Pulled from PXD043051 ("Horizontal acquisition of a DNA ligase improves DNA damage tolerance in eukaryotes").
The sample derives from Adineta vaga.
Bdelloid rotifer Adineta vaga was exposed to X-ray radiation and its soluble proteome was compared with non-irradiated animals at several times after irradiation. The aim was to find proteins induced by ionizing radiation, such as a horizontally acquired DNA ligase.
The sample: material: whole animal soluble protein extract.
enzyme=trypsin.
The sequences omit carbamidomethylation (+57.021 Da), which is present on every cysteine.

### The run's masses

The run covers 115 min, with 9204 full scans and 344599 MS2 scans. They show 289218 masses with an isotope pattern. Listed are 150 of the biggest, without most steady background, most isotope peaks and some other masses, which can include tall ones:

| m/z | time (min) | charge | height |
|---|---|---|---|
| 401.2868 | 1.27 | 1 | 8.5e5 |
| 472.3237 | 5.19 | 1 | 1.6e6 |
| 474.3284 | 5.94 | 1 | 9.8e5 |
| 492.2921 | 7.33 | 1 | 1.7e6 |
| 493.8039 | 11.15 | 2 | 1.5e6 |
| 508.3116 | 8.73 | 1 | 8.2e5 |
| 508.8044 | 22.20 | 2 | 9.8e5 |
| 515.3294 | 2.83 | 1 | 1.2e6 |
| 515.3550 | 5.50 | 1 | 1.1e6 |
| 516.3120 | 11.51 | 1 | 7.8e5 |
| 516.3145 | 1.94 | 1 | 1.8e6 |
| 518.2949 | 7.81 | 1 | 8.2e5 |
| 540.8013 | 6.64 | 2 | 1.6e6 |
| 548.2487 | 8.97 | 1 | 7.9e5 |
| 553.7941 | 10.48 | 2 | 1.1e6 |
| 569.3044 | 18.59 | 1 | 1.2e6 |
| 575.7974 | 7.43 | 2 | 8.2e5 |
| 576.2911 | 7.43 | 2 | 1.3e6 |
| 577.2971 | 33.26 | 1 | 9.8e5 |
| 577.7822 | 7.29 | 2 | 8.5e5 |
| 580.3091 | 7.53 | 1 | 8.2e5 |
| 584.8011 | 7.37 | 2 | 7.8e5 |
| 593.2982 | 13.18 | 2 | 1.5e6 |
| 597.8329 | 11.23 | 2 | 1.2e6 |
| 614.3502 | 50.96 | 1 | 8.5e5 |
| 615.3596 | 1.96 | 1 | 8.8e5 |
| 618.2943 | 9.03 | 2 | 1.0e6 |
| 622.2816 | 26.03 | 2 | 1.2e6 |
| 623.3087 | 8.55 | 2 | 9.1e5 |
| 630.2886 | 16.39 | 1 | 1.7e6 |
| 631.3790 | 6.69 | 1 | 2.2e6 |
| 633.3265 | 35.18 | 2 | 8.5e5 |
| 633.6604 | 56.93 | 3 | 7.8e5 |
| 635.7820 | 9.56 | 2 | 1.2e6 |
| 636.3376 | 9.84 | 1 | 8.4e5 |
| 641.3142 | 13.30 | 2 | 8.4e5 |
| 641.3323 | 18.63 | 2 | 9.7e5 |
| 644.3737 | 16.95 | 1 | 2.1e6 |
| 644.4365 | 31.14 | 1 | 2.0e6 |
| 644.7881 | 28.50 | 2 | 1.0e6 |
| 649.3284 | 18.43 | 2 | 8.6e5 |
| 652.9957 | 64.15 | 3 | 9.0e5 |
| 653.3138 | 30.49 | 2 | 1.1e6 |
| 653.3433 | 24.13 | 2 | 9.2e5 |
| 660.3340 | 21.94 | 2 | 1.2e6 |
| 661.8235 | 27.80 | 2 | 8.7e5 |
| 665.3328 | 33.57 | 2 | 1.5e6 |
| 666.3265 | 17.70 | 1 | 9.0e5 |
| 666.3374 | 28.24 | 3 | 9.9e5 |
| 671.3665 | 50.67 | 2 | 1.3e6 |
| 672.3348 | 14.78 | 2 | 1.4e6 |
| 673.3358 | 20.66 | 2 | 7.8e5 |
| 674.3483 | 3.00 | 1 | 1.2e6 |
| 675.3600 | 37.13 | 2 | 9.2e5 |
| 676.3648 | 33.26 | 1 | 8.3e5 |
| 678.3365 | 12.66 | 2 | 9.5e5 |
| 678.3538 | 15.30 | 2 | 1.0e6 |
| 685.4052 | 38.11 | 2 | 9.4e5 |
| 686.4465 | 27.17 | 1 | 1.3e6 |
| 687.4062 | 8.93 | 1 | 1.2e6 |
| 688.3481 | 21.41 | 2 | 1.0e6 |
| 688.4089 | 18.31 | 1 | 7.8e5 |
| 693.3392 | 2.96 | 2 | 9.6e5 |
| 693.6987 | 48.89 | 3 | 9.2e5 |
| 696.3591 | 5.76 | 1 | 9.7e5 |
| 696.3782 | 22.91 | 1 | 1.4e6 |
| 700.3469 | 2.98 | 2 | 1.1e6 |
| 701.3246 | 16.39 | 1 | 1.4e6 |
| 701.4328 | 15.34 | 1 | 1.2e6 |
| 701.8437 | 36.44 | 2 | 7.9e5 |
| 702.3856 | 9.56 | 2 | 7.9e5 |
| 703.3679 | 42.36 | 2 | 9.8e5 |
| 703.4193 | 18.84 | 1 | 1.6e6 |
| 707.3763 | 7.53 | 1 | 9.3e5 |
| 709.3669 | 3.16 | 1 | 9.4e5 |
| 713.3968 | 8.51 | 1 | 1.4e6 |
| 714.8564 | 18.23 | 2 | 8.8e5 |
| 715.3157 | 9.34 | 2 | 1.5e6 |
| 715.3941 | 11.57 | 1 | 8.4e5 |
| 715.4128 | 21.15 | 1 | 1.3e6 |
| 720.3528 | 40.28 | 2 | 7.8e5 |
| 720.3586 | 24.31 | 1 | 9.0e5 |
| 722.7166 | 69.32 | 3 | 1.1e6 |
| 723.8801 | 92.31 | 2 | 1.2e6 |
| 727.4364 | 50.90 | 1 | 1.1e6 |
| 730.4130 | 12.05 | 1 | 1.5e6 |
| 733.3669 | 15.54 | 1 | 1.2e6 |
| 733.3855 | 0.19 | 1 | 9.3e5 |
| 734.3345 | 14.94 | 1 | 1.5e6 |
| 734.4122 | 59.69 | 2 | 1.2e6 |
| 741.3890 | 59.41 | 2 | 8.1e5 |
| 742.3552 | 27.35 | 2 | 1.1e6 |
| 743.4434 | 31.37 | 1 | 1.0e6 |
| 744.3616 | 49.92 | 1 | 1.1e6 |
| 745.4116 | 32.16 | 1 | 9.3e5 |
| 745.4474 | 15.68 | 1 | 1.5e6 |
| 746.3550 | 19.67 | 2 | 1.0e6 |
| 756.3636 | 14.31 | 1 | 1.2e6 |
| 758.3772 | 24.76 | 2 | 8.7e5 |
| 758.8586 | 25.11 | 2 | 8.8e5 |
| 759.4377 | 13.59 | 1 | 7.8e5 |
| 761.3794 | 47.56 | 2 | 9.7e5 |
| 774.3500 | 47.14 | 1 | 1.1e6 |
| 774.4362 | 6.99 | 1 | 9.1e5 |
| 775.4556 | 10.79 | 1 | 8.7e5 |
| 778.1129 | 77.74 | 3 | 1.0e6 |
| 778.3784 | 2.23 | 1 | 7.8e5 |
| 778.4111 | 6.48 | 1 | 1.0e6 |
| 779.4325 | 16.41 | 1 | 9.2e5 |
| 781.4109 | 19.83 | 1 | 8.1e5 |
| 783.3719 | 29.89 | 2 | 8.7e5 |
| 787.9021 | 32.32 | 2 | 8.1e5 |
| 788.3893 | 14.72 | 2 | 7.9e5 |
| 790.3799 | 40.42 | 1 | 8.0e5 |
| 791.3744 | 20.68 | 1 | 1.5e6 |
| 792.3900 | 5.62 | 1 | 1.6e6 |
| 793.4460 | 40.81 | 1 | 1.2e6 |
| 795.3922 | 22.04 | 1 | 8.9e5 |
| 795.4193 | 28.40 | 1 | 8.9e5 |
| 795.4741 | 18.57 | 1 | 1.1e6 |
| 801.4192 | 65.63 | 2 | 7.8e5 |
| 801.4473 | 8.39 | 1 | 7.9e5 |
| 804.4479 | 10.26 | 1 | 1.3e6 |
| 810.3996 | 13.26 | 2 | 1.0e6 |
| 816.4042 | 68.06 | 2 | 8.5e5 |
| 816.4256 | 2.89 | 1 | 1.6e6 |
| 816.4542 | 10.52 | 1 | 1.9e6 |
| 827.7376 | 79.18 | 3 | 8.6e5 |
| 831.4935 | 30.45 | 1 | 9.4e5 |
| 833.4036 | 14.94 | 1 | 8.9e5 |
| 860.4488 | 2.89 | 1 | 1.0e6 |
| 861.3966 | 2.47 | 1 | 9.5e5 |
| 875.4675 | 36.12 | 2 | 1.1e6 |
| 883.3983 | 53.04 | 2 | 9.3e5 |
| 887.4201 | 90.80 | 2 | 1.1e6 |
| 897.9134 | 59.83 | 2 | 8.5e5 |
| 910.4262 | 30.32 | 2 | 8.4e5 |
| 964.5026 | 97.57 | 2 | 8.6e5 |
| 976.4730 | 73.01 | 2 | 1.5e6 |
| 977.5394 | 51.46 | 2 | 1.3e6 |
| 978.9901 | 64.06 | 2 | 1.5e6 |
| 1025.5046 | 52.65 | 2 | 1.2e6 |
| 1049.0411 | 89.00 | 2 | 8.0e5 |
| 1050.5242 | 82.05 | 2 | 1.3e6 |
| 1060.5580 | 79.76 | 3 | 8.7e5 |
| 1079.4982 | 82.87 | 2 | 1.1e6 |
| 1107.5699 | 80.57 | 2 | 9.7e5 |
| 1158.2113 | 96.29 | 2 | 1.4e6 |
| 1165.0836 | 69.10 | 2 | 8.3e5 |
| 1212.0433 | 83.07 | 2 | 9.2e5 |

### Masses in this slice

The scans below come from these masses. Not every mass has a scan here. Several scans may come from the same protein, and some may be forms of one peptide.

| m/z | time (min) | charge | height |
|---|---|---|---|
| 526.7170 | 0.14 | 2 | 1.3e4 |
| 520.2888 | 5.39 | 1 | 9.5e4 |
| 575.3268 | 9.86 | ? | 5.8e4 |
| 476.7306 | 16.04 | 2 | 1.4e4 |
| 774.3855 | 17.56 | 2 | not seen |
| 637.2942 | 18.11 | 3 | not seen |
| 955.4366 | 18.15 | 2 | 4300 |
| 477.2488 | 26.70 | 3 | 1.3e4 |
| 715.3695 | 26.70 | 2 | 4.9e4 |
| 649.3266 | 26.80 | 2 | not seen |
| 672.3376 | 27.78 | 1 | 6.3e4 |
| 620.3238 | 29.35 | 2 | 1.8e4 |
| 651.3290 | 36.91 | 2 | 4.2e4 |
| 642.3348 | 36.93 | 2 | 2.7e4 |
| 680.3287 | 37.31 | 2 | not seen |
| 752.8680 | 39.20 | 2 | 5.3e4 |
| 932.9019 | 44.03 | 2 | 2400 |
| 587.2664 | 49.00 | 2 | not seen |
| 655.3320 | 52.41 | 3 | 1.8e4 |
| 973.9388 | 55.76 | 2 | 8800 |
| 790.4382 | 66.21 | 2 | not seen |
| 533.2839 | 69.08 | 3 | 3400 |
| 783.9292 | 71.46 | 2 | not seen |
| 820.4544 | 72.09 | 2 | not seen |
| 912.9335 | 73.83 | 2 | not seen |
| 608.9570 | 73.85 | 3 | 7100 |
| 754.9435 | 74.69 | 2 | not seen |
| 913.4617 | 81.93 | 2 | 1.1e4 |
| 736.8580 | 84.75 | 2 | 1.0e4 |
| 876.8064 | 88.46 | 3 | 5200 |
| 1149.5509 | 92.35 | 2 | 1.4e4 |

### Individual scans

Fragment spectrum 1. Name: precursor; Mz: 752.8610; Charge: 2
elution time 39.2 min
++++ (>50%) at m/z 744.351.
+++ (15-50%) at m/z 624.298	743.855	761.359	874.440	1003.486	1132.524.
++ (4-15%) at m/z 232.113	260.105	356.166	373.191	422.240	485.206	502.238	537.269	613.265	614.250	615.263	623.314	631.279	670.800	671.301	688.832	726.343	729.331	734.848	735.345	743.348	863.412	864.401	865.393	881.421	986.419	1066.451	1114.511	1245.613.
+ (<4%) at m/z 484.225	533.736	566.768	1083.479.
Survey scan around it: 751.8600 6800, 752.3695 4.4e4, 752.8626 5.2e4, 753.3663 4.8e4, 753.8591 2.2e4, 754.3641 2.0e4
Matched peaks: 422.240 y3, 537.269 y4, 624.298 y5, 761.359 y6, 874.440 y7, 1003.486 y8, 1132.524 y9, 566.768 y9++, 1245.613 y10, 623.314 y10++, 688.832 y11++, 260.105 b2, 373.191 b3, 502.238 b4, 631.279 b5, 744.351 b6, 881.421 b7, 1083.479 b9, 743.348 y6-H2O, 1114.511 y9-H2O, 356.166 b3-NH3, 484.225 b4-H2O, 485.206 b4-NH3, 613.265 b5-H2O, 614.250 b5-NH3, 726.343 b6-H2O, 863.412 b7-H2O, 864.401 b7-NH3, 1066.451 b9-NH3, 533.736 b9-NH3++, 670.800 b11-H2O++, 671.301 b11-NH3++, 232.113 a2, 743.855 prec-H2O++
Best match: QMIEELHSDFQK (likely, 75%); alternatively something else (long shot, 25%)

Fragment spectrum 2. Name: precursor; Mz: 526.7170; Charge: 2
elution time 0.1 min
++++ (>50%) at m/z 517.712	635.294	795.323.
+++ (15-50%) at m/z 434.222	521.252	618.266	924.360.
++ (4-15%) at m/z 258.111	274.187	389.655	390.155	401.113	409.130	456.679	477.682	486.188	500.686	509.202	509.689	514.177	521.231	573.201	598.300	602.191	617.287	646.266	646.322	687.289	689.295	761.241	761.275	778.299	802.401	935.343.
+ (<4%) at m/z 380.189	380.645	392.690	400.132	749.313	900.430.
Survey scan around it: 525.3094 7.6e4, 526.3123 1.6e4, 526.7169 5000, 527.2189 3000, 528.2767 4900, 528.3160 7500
Matched peaks: 274.187 y2, 434.222 y3, 521.252 y4, 635.294 y5, 795.323 y6, 924.360 y7, 258.111 b2, 617.287 y5-H2O, 618.266 y5-NH3, 778.299 y6-NH3, 389.655 y6-NH3++, 400.132 b3-H2O, 401.113 b3-NH3, 514.177 b4-H2O, 602.191 b5-NH3, 761.241 b6-H2O, 517.712 prec-H2O++
Best match: QECNSCVR (near certain, 99%)

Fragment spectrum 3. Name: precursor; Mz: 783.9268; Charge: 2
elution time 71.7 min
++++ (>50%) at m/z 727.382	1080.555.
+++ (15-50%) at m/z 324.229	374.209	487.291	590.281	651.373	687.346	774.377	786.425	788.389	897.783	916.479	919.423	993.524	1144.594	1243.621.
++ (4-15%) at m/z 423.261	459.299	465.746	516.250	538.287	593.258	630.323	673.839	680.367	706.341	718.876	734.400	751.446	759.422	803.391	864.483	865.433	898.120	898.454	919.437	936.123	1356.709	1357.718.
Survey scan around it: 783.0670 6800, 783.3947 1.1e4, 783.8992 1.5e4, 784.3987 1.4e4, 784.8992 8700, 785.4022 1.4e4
Matched peaks: 423.261 y3, 538.287 y4, 651.373 y5, 864.483 y7, 993.524 y8, 1080.555 y9, 1243.621 y10, 1356.709 y11, 727.382 y12++, 324.229 b3, 487.291 b4, 916.479 b8, 1144.594 b10, 718.876 y12-NH3++, 459.299 a4, 374.209 PIY internal, 590.281 PIYSE internal, 1357.718 y11 13C
Best match: LPIYSENVIDIYK (near certain, 99%)

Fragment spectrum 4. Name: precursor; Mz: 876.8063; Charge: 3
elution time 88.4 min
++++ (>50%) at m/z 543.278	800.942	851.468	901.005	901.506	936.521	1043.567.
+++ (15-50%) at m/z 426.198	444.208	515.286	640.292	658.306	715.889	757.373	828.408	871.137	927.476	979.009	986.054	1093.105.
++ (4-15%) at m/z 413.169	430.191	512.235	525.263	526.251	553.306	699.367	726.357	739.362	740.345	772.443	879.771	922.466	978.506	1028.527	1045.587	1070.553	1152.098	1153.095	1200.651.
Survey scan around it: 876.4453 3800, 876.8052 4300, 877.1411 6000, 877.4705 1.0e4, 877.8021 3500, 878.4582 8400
Matched peaks: -
Best match: no peptide assigned

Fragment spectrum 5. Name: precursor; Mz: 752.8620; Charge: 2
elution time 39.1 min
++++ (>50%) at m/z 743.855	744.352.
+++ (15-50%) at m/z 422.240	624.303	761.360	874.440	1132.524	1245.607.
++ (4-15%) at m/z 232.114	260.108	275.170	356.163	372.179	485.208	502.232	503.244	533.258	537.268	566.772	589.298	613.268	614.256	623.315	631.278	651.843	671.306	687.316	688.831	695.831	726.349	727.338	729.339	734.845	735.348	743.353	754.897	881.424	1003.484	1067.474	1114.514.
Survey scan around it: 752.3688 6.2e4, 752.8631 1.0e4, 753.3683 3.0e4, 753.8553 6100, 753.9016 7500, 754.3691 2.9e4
Matched peaks: 275.170 y2, 422.240 y3, 537.268 y4, 624.303 y5, 761.360 y6, 874.440 y7, 1003.484 y8, 1132.524 y9, 566.772 y9++, 1245.607 y10, 623.315 y10++, 688.831 y11++, 260.108 b2, 502.232 b4, 631.278 b5, 744.352 b6, 881.424 b7, 743.353 y6-H2O, 372.179 y6-H2O++, 1114.514 y9-H2O, 356.163 b3-NH3, 485.208 b4-NH3, 613.268 b5-H2O, 614.256 b5-NH3, 726.349 b6-H2O, 727.338 b6-NH3, 671.306 b11-NH3++, 232.114 a2, 743.855 prec-H2O++
Best match: QMIEELHSDFQK (likely, 75%); alternatively something else (long shot, 25%)

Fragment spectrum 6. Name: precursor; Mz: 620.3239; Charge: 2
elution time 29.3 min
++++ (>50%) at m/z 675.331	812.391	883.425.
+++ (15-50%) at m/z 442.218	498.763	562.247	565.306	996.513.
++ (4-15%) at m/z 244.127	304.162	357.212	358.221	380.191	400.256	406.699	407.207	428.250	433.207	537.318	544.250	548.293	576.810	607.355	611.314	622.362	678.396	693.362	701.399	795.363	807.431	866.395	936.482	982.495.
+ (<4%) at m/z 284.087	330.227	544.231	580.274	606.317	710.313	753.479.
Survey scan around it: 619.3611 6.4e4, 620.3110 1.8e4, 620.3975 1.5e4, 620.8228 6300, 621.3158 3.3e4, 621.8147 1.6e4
Matched peaks: 304.162 y2, 433.207 y3, 562.247 y4, 675.331 y5, 812.391 y6, 406.699 y6++, 883.425 y7, 442.218 y7++, 996.513 y8, 498.763 y8++, 548.293 y9++, 576.810 y10++, 244.127 b3, 357.212 b4, 428.250 b5, 565.306 b6, 678.396 b7, 807.431 b8, 936.482 b9, 544.231 y4-H2O, 795.363 y6-NH3, 866.395 y7-NH3, 400.256 a5, 537.318 a6, 611.314 prec-H2O++, 380.191 HLE internal
Best match: SGVLAHLEEER (near certain, 99%)

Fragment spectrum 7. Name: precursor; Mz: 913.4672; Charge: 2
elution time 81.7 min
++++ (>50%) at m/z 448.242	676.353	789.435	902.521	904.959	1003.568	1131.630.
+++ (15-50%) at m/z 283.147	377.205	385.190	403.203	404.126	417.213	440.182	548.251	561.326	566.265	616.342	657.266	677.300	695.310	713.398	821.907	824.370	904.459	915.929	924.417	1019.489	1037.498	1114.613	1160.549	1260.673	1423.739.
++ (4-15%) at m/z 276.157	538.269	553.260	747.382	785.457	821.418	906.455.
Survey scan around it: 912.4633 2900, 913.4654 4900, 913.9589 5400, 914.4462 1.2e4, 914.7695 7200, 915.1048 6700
Matched peaks: 276.157 y2, 377.205 y3, 448.242 y4, 561.326 y5, 676.353 y6, 789.435 y7, 902.521 y8, 1003.568 y9, 1131.630 y10, 1260.673 y11, 1423.739 y12, 403.203 b4, 566.265 b5, 695.310 b6, 924.417 b8, 1037.498 b9, 1114.613 y10-NH3, 747.382 y13-NH3++, 385.190 b4-H2O, 548.251 b5-H2O, 677.300 b6-H2O, 1019.489 b9-H2O, 538.269 a5, 904.459 prec-H2O++, 904.959 prec-NH3++
Best match: LAMSYEQTLLDIATEK (near certain, 99%)

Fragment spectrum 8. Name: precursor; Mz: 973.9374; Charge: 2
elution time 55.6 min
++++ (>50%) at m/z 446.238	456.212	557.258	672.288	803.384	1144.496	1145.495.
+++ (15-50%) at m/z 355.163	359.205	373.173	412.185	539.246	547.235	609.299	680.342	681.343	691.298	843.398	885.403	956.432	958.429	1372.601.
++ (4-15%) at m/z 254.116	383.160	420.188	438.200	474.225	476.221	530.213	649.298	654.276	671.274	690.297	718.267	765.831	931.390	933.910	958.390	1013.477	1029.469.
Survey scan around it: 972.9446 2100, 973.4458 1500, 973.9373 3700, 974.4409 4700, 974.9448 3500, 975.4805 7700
Matched peaks: -
Best match: no confident match

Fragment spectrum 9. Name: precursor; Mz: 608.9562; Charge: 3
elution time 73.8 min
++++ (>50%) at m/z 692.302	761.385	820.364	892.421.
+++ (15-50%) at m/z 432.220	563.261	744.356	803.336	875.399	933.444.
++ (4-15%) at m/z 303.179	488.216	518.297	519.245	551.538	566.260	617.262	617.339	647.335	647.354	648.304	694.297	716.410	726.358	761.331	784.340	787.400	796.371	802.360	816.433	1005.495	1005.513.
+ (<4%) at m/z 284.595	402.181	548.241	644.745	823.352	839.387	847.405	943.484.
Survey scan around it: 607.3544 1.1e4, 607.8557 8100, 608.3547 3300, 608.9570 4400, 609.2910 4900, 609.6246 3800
Matched peaks: 303.179 y2, 432.220 y3, 563.261 y4, 692.302 y5, 820.364 y6, 933.444 y7, 566.260 y13+++, 518.297 b4, 647.335 b5, 761.385 b6, 892.421 b7, 1005.513 b8, 802.360 y6-H2O, 803.336 y6-NH3, 744.356 b6-NH3, 875.399 b7-NH3, 488.216 LENM internal, 519.245 FELE internal
Best match: KFELENMLQEMEQR (near certain, 99%)

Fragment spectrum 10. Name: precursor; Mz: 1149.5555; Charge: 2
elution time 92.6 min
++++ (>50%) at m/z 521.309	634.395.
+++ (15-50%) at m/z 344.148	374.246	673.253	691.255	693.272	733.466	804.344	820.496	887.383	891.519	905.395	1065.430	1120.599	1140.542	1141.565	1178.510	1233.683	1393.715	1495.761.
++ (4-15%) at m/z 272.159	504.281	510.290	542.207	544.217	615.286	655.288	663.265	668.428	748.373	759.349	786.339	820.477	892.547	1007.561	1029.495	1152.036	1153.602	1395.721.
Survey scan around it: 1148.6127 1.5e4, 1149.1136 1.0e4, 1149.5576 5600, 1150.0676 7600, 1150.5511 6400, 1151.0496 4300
Matched peaks: 374.246 y3, 521.309 y4, 634.395 y5, 733.466 y6, 820.496 y7, 891.519 y8, 1120.599 y10, 1233.683 y11, 1393.715 y12, 344.148 b3, 691.255 b6, 804.344 b7, 905.395 b8, 1065.430 b9, 1178.510 b10, 504.281 y4-NH3, 544.217 b5-H2O, 673.253 b6-H2O, 786.339 b7-H2O, 887.383 b8-H2O, 663.265 a6, 1140.542 prec-H2O++
Best match: VEDMSELTCLNDASVLFNLK (near certain, 99%)

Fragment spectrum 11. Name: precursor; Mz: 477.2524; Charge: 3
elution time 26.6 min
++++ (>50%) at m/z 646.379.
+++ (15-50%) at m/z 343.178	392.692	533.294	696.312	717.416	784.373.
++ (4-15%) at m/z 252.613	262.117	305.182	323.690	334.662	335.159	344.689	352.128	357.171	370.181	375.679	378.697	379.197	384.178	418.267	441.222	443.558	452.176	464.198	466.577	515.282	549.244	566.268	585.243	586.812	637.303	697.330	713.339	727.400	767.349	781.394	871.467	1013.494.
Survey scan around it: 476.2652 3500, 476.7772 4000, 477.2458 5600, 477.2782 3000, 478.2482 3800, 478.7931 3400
Matched peaks: 305.182 y3, 418.267 y4, 533.294 y5, 646.379 y6, 323.690 y6++, 717.416 y7, 586.812 y11++, 566.268 b5, 713.339 b6, 357.171 b6++, 784.373 b7, 392.692 b7++, 515.282 y5-H2O, 549.244 b5-NH3, 696.312 b6-NH3, 767.349 b7-NH3, 384.178 b7-NH3++, 262.117 NF internal
Best match: KEHGNFALDLASK (near certain, 99%)

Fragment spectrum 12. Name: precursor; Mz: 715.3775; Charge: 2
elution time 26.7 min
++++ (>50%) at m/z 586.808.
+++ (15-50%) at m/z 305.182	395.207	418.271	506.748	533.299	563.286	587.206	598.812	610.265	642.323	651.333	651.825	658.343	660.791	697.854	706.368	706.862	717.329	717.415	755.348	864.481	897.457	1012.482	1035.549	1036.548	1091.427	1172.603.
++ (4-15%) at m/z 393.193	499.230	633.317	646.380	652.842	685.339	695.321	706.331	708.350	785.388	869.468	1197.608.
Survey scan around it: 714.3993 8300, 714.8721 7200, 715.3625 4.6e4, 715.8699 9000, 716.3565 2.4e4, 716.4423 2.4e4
The same neutral mass as scan 11, in a different charge state and at about the same time. Shared peaks include that scan's y3, y4, y5, y6, y7 and y11++.
Matched peaks: 305.182 y3, 418.271 y4, 533.299 y5, 646.380 y6, 717.415 y7, 864.481 y8, 1035.549 y10, 1172.603 y11, 586.808 y11++, 651.333 y12++, 395.207 b3, 897.457 b8, 1012.482 b9, 506.748 b9++, 563.286 b10++, 598.812 b11++, 642.323 b12++, 695.321 b6-H2O, 633.317 b12-H2O++, 869.468 a8, 706.368 prec-H2O++, 706.862 prec-NH3++, 1036.548 y10 13C
Best match: KEHGNFALDLASK (near certain, 99%)

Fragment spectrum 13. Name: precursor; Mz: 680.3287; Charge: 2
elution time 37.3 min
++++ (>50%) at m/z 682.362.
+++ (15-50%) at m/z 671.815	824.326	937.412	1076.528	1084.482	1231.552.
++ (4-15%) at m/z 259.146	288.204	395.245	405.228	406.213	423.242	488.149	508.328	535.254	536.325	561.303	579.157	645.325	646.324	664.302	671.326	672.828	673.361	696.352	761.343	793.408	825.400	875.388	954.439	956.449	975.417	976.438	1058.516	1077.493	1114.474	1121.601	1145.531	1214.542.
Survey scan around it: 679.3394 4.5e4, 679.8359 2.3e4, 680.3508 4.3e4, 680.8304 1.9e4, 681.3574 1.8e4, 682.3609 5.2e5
Matched peaks: 406.213 y3, 535.254 y4, 664.302 y5, 824.326 y6, 937.412 y7, 1084.482 y8, 1231.552 y9, 423.242 b3, 536.325 b4, 696.352 b5, 825.400 b6, 954.439 b7, 1114.474 b8, 259.146 b2-NH3, 405.228 b3-H2O, 395.245 a3, 508.328 a4, 671.326 prec-H2O++, 671.815 prec-NH3++, 579.157 CEEC internal
Best match: KFFLCEECVK (near certain, 99%)

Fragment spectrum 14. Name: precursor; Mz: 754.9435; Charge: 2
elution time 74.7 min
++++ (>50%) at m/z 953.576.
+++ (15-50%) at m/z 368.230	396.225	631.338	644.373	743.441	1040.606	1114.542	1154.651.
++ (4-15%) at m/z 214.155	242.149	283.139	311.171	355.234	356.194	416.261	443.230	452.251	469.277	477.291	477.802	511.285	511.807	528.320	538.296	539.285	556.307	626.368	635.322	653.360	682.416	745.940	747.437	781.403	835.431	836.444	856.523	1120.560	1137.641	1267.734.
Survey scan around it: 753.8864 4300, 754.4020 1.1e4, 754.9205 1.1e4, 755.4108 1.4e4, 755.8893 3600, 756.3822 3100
Matched peaks: 416.261 y3, 644.373 y5, 743.441 y6, 856.523 y7, 953.576 y8, 477.291 y8++, 1040.606 y9, 1154.651 y10, 1267.734 y11, 242.149 b3, 355.234 b4, 469.277 b5, 556.307 b6, 653.360 b7, 511.807 y9-H2O++, 452.251 b5-NH3, 538.296 b6-H2O, 539.285 b6-NH3, 214.155 a3, 745.940 prec-H2O++
Best match: AGIINSPLVLDQLR (near certain, 99%)

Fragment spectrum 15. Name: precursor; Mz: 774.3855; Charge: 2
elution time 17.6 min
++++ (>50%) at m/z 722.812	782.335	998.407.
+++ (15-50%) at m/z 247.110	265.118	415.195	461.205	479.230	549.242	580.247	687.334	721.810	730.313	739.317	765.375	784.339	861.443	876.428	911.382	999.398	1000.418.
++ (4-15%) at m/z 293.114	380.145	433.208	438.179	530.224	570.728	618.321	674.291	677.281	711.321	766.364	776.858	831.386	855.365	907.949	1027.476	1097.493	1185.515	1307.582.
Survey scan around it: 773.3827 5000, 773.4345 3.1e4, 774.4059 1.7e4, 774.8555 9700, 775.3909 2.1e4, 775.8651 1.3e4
Matched peaks: 618.321 y5, 861.443 y8, 687.334 b6, 831.386 b8, 1027.476 b10-NH3, 765.375 prec-H2O++
Best match: KLESNDGSVNESLR (toss-up, 60%); alternatively something else (toss-up, 40%)

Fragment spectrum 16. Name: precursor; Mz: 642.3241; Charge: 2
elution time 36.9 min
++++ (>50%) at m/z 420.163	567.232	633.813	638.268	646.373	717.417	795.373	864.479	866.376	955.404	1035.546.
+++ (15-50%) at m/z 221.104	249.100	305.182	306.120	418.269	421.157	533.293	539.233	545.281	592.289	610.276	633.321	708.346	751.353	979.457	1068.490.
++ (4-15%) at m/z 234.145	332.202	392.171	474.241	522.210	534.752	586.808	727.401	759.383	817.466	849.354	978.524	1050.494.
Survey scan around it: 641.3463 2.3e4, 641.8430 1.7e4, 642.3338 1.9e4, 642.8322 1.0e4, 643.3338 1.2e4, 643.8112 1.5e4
Against scan 11, this peptide measures about 146.10 Da lighter. Recurring here: that scan's y3, y4, y5, y6, y7 and y11++. Shifted by that mass: scan 11's b5 to 420.163 (b4 here), b6 to 567.232 (b5 here), b7 to 638.268 (b6 here).
Matched peaks: 234.145 y2, 305.182 y3, 418.269 y4, 533.293 y5, 646.373 y6, 717.417 y7, 864.479 y8, 978.524 y9, 1035.546 y10, 586.808 y11++, 249.100 b2, 306.120 b3, 420.163 b4, 567.232 b5, 638.268 b6, 751.353 b7, 866.376 b8, 979.457 b9, 1050.494 b10, 849.354 b8-NH3, 221.104 a2, 392.171 a4, 539.233 a5, 610.276 a6, 633.321 prec-H2O++, 633.813 prec-NH3++
Best match: [Glu->pyro-Glu]-EHGNFALDLASK (very likely, 90%)

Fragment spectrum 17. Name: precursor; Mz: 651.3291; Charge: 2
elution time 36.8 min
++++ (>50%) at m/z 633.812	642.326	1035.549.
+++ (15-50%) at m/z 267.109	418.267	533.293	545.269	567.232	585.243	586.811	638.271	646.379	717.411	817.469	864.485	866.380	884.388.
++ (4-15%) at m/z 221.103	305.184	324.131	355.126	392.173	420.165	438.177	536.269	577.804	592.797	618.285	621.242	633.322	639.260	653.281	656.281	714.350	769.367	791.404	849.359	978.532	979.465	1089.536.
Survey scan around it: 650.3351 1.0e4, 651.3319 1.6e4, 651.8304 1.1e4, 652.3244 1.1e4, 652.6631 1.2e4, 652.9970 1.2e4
Compared with scan 16, this peptide measures about 18.01 Da heavier. Shared peaks include scan 16's y4, y5, y6, y7, y8, y9, y10 and y11++. Moved by the same mass: scan 16's b2 to 267.109, b3 to 324.131, b4 to 438.177, b5 to 585.243, b6 to 656.281.
Matched peaks: 305.184 y3, 418.267 y4, 533.293 y5, 646.379 y6, 717.411 y7, 864.485 y8, 978.532 y9, 1035.549 y10, 586.811 y11++, 267.109 b2, 324.131 b3, 438.177 b4, 585.243 b5, 656.281 b6, 769.367 b7, 884.388 b8, 577.804 y11-H2O++, 420.165 b4-H2O, 567.232 b5-H2O, 638.271 b6-H2O, 639.260 b6-NH3, 866.380 b8-H2O, 979.465 b9-H2O, 642.326 prec-H2O++
Best match: EHGNFALDLASK (near certain, 99%)

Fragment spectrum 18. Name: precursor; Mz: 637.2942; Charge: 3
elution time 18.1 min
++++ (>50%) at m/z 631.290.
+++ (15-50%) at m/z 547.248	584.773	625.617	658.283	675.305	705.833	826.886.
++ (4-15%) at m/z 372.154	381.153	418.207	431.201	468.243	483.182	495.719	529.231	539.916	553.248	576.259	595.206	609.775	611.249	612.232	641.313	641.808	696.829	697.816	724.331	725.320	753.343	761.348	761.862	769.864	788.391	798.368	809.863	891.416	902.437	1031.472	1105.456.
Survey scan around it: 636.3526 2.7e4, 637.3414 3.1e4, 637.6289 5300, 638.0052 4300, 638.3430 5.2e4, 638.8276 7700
Matched peaks: -
Best match: none found

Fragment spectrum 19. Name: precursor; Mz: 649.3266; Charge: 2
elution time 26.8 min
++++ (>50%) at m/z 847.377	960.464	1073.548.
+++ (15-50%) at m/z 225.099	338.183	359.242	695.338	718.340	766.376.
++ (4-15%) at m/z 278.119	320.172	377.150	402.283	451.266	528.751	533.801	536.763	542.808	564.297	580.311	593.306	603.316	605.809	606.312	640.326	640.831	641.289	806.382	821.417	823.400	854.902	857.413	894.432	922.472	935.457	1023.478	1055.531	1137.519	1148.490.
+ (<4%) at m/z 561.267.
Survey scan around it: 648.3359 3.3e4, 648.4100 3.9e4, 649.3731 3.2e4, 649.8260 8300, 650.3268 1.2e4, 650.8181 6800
Matched peaks: 359.242 y3, 603.316 y5, 718.340 y6, 847.377 y7, 960.464 y8, 1073.548 y9, 605.809 y10++, 225.099 b2, 338.183 b3, 451.266 b4, 580.311 b5, 695.338 b6, 1055.531 y9-H2O, 320.172 b3-H2O, 806.382 b7-H2O, 640.326 prec-H2O++, 606.312 y10++ 13C, 640.831 prec-H2O++ 13C
Best match: SHIIEDEDLAR (near certain, 99%)

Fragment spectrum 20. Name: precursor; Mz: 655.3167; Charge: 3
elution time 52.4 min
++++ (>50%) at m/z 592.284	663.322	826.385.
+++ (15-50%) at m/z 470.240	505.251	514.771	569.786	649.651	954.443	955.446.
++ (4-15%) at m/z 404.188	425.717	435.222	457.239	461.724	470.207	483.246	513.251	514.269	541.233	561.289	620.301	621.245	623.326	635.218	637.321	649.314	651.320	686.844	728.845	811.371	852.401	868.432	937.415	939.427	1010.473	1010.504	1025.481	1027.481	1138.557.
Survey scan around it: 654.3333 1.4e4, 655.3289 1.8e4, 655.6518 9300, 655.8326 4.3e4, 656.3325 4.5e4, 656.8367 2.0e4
Matched peaks: -
Best match: no reliable match

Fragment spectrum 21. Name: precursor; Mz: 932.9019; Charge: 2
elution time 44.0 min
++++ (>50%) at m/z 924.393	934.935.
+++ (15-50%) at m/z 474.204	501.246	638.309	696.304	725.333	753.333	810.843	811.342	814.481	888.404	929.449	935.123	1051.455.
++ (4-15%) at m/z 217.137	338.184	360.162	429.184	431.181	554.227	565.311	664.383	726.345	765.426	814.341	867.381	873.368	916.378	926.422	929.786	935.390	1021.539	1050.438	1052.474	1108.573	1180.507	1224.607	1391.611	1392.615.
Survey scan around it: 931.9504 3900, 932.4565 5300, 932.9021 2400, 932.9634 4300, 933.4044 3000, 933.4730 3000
Matched peaks: -
Best match: no peptide assigned

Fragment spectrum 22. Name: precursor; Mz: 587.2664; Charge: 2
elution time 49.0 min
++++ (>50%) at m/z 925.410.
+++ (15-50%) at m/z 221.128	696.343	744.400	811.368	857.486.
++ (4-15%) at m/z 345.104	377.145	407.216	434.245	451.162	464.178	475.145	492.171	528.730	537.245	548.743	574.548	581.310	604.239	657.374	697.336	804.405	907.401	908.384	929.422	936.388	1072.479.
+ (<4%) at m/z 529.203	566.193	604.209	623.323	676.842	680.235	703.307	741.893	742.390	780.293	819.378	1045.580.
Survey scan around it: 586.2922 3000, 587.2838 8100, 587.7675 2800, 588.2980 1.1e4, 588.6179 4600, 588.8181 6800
Matched peaks: 434.245 y4, 581.310 y5, 696.343 y6, 811.368 y7, 925.410 y8, 1072.479 y9, 907.401 y8-H2O, 908.384 y8-NH3, 221.128 a2, 345.104 NDD internal, 377.145 FND internal, 492.171 FNDD internal
Best match: TFNDDFMGVK (near certain, 99%)

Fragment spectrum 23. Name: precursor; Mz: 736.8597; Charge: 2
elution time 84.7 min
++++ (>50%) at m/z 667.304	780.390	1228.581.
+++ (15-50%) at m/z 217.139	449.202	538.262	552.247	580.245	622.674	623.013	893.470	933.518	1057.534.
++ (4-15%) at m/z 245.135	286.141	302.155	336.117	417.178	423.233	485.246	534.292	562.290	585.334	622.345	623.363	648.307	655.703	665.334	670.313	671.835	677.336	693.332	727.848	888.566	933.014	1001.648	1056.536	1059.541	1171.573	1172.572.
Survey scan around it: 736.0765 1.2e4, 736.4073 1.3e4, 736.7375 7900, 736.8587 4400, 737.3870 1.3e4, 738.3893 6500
Matched peaks: 423.233 y3, 538.262 y4, 667.304 y5, 780.390 y6, 893.470 y7, 1056.536 y8, 1171.573 y9, 1228.581 y10, 245.135 b2, 302.155 b3, 417.178 b4, 580.245 b5, 693.332 b6, 217.139 a2, 552.247 a5, 665.334 a6, 727.848 prec-H2O++, 286.141 IGD internal, 336.117 GDY internal, 449.202 IGDY internal, 1172.572 y9 13C
Best match: MIGDYLLEDFTR (near certain, 99%)

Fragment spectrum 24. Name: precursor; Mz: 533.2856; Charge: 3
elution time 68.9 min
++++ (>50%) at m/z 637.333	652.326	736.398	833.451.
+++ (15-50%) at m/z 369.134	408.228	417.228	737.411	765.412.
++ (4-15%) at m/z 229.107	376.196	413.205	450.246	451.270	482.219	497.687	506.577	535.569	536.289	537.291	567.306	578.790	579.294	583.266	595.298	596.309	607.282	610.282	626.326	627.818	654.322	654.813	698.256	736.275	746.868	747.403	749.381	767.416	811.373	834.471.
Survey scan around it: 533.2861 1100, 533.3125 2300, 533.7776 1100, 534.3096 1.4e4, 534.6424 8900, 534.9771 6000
Matched peaks: 536.289 y4, 637.333 y5, 736.398 y6, 833.451 y7, 417.228 y7++, 369.134 b3, 482.219 b4, 595.298 b5, 652.326 b6, 765.412 b7, 408.228 y7-H2O++, 747.403 b7-H2O, 567.306 a5, 737.411 a7, 413.205 PVTD internal
Best match: ACHLLGIPVTDFVR (very likely, 90%)

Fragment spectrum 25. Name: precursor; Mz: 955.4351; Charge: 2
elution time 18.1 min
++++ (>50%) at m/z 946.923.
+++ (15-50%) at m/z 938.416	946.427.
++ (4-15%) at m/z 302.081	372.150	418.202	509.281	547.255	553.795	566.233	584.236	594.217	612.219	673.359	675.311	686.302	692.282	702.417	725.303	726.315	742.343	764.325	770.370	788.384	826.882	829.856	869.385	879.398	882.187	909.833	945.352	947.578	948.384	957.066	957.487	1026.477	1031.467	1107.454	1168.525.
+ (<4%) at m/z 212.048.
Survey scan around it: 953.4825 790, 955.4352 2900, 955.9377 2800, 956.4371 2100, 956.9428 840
Matched peaks: -
Best match: none found

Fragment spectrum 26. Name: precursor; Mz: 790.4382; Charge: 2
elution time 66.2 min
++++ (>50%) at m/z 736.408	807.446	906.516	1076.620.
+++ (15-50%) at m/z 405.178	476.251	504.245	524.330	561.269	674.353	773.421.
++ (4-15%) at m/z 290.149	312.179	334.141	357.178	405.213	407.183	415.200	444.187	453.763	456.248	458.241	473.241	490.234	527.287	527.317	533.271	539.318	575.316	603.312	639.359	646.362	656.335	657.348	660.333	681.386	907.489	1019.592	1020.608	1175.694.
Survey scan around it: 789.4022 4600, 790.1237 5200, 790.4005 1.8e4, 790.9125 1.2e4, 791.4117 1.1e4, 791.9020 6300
Matched peaks: 312.179 y2, 524.330 y4, 639.359 y5, 736.408 y6, 807.446 y7, 906.516 y8, 453.763 y8++, 1019.592 y9, 1076.620 y10, 1175.694 y11, 681.386 y13++, 290.149 b3, 405.178 b4, 504.245 b5, 561.269 b6, 674.353 b7, 773.421 b8, 656.335 b7-H2O, 476.251 a5, 533.271 a6, 646.362 a7, 334.141 FAD internal
Best match: AFADVGIVAPDVLHR (near certain, 99%)

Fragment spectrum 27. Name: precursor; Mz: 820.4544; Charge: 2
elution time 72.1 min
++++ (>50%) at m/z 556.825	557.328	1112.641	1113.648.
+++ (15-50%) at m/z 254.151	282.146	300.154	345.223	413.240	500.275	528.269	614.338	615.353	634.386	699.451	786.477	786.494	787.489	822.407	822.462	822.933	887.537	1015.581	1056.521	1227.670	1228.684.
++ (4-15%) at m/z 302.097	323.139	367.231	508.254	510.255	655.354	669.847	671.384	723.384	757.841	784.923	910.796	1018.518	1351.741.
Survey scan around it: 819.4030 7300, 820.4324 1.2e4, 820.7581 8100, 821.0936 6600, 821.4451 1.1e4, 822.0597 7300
Matched peaks: 345.223 y3, 699.451 y6, 786.477 y7, 887.537 y8, 1015.581 y9, 1112.641 y10, 556.825 y10++, 1227.670 y11, 614.338 y11++, 300.154 b3, 413.240 b4, 528.269 b5, 282.146 b3-H2O, 510.255 b5-H2O, 500.275 a5, 557.328 y10++ 13C, 1113.648 y10 13C
Best match: EGLIDPQTSIQIGIR (near certain, 99%)

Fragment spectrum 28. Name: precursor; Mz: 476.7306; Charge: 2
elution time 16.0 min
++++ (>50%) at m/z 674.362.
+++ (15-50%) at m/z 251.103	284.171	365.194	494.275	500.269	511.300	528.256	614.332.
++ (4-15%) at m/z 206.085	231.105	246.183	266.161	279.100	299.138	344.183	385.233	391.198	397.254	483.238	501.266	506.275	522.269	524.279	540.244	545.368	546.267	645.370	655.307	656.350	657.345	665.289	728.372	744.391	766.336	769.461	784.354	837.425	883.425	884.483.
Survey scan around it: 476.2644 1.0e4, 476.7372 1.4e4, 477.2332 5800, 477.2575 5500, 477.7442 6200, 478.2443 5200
Matched peaks: 284.171 y2, 397.254 y3, 511.300 y4, 674.362 y5, 837.425 y6, 279.100 b2, 266.161 y2-H2O, 494.275 y4-NH3, 657.345 y5-NH3, 251.103 a2, 365.194 NLH internal, 391.198 YNL internal, 528.256 YNLH internal
Best match: DYYNLHK (near certain, 99%)

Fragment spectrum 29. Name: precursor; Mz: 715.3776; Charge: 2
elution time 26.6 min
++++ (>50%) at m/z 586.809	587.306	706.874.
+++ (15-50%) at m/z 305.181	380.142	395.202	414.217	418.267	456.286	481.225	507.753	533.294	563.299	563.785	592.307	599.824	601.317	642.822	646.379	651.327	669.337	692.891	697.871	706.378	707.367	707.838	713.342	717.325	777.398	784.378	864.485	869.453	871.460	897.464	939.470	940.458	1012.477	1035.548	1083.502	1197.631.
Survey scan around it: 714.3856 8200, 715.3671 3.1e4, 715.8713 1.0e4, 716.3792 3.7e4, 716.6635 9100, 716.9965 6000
The same precursor as scan 12 and at about the same time. Recurring here: that scan's y3, y4, y5, y6, y8, y10, y11++ and y12++.
Matched peaks: 305.181 y3, 418.267 y4, 533.294 y5, 646.379 y6, 864.485 y8, 1035.548 y10, 586.809 y11++, 651.327 y12++, 395.202 b3, 713.342 b6, 784.378 b7, 897.464 b8, 1012.477 b9, 563.299 b10++, 642.822 y12-NH3++, 706.378 prec-H2O++, 706.874 prec-NH3++, 587.306 y11++ 13C
Best match: KEHGNFALDLASK (near certain, 99%)

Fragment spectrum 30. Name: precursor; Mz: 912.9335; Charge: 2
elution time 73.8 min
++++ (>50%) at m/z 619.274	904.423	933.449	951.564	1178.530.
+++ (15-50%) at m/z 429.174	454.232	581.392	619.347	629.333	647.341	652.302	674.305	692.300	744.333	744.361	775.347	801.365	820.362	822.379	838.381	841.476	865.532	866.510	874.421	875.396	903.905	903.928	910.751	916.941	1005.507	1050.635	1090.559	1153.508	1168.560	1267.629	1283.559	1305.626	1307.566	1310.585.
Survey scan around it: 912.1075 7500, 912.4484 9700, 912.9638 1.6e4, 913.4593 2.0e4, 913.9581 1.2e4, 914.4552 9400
Same neutral mass as scan 9, in a different charge state and at about the same time. The peaks in common include scan 9's b5, b8, y5, y6 and y7.
Matched peaks: 692.300 y5, 820.362 y6, 933.449 y7, 1178.530 y9, 1307.566 y10, 775.347 y12++, 647.341 b5, 1005.507 b8, 629.333 b5-H2O, 744.361 b6-NH3, 874.421 b7-H2O, 875.396 b7-NH3, 619.347 a5, 903.928 prec-H2O++, 904.423 prec-NH3++
Best match: KFELENMLQEMEQR (very likely, 90%)

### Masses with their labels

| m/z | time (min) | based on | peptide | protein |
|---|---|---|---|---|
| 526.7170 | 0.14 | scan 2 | QECNSCVR | Sulfhydryl oxidase (A0A815U4S0) |
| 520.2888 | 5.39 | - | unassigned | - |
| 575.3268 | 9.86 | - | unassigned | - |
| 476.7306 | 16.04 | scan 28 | DYYNLHK | Sulfhydryl oxidase (A0A815U4S0) |
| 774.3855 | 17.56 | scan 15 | KLESNDGSVNESLR (uncertain) | Uncharacterized protein (A0A813RDQ2), if the peptide is right |
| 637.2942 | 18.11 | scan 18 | unassigned | - |
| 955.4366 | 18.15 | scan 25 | unassigned | - |
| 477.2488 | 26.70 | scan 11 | KEHGNFALDLASK | Puromycin-sensitive aminopeptidase (A0A819G3T1) |
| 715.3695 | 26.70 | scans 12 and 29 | KEHGNFALDLASK | Puromycin-sensitive aminopeptidase (A0A819G3T1) |
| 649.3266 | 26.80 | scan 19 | SHIIEDEDLAR | Uncharacterized protein (A0A814XG90) |
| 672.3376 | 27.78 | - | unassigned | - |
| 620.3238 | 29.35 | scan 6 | SGVLAHLEEER | Uncharacterized protein (A0A813RDQ2) |
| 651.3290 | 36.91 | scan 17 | EHGNFALDLASK | Puromycin-sensitive aminopeptidase (A0A819G3T1) |
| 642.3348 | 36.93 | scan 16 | [Glu->pyro-Glu]-EHGNFALDLASK | Puromycin-sensitive aminopeptidase (A0A819G3T1) |
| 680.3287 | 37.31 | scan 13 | KFFLCEECVK | Sulfhydryl oxidase (A0A815U4S0) |
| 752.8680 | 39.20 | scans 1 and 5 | QMIEELHSDFQK (uncertain) | - |
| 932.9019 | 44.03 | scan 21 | unassigned | - |
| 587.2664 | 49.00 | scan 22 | TFNDDFMGVK | AB hydrolase-1 domain-containing protein (A0A818TGV1) |
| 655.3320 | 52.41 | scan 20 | unassigned | - |
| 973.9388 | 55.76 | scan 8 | unassigned | - |
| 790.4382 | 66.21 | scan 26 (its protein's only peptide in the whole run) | AFADVGIVAPDVLHR | Protein kinase domain-containing protein (A0A815FH59) (rests on one peptide) |
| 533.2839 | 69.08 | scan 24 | ACHLLGIPVTDFVR | Uncharacterized protein (A0A813RDQ2) |
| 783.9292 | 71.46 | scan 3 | LPIYSENVIDIYK | Uncharacterized protein (A0A813RDQ2) |
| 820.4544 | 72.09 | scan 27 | EGLIDPQTSIQIGIR | AB hydrolase-1 domain-containing protein (A0A818TGV1) |
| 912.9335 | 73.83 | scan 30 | KFELENMLQEMEQR | Uncharacterized protein (A0A813RDQ2) |
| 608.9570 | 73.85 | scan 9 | KFELENMLQEMEQR | Uncharacterized protein (A0A813RDQ2) |
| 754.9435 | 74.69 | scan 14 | AGIINSPLVLDQLR | Uncharacterized protein (A0A813RDQ2) |
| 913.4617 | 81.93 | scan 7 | LAMSYEQTLLDIATEK | Uncharacterized protein (A0A813RDQ2) |
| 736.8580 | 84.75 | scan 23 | MIGDYLLEDFTR | Uncharacterized protein (A0A813RDQ2) |
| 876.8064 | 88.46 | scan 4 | unassigned | - |
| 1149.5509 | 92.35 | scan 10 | VEDMSELTCLNDASVLFNLK | Uncharacterized protein (A0A813RDQ2) |

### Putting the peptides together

- Scans 2, 13 and 28: 3 peptides of Sulfhydryl oxidase (BJG266_LOCUS949, A0A815U4S0, Adineta steineri). These scans cover residues 422-431, 485-492 and 514-520 of its 549 residues.
- Scans 3, 6, 7, 9, 10, 14, 23, 24 and 30: 8 peptides of Uncharacterized protein (EDS130_LOCUS3922, A0A813RDQ2, Adineta ricciae). These scans cover residues 107-126, 151-163, 331-342, 417-430, 717-730, 802-812, 947-960 and 1790-1805 of its 2041 residues. Scan 15 may belong here too.
- Scans 11, 12, 16, 17 and 29: 2 peptides of Puromycin-sensitive aminopeptidase (OKA104_LOCUS22917, A0A819G3T1, Adineta steineri). These scans cover residues 47-59 of its 684 residues.
- Scans 22 and 27: 2 peptides of AB hydrolase-1 domain-containing protein (OKA104_LOCUS11529, A0A818TGV1, Adineta steineri). These scans cover residues 583-607 of its 729 residues.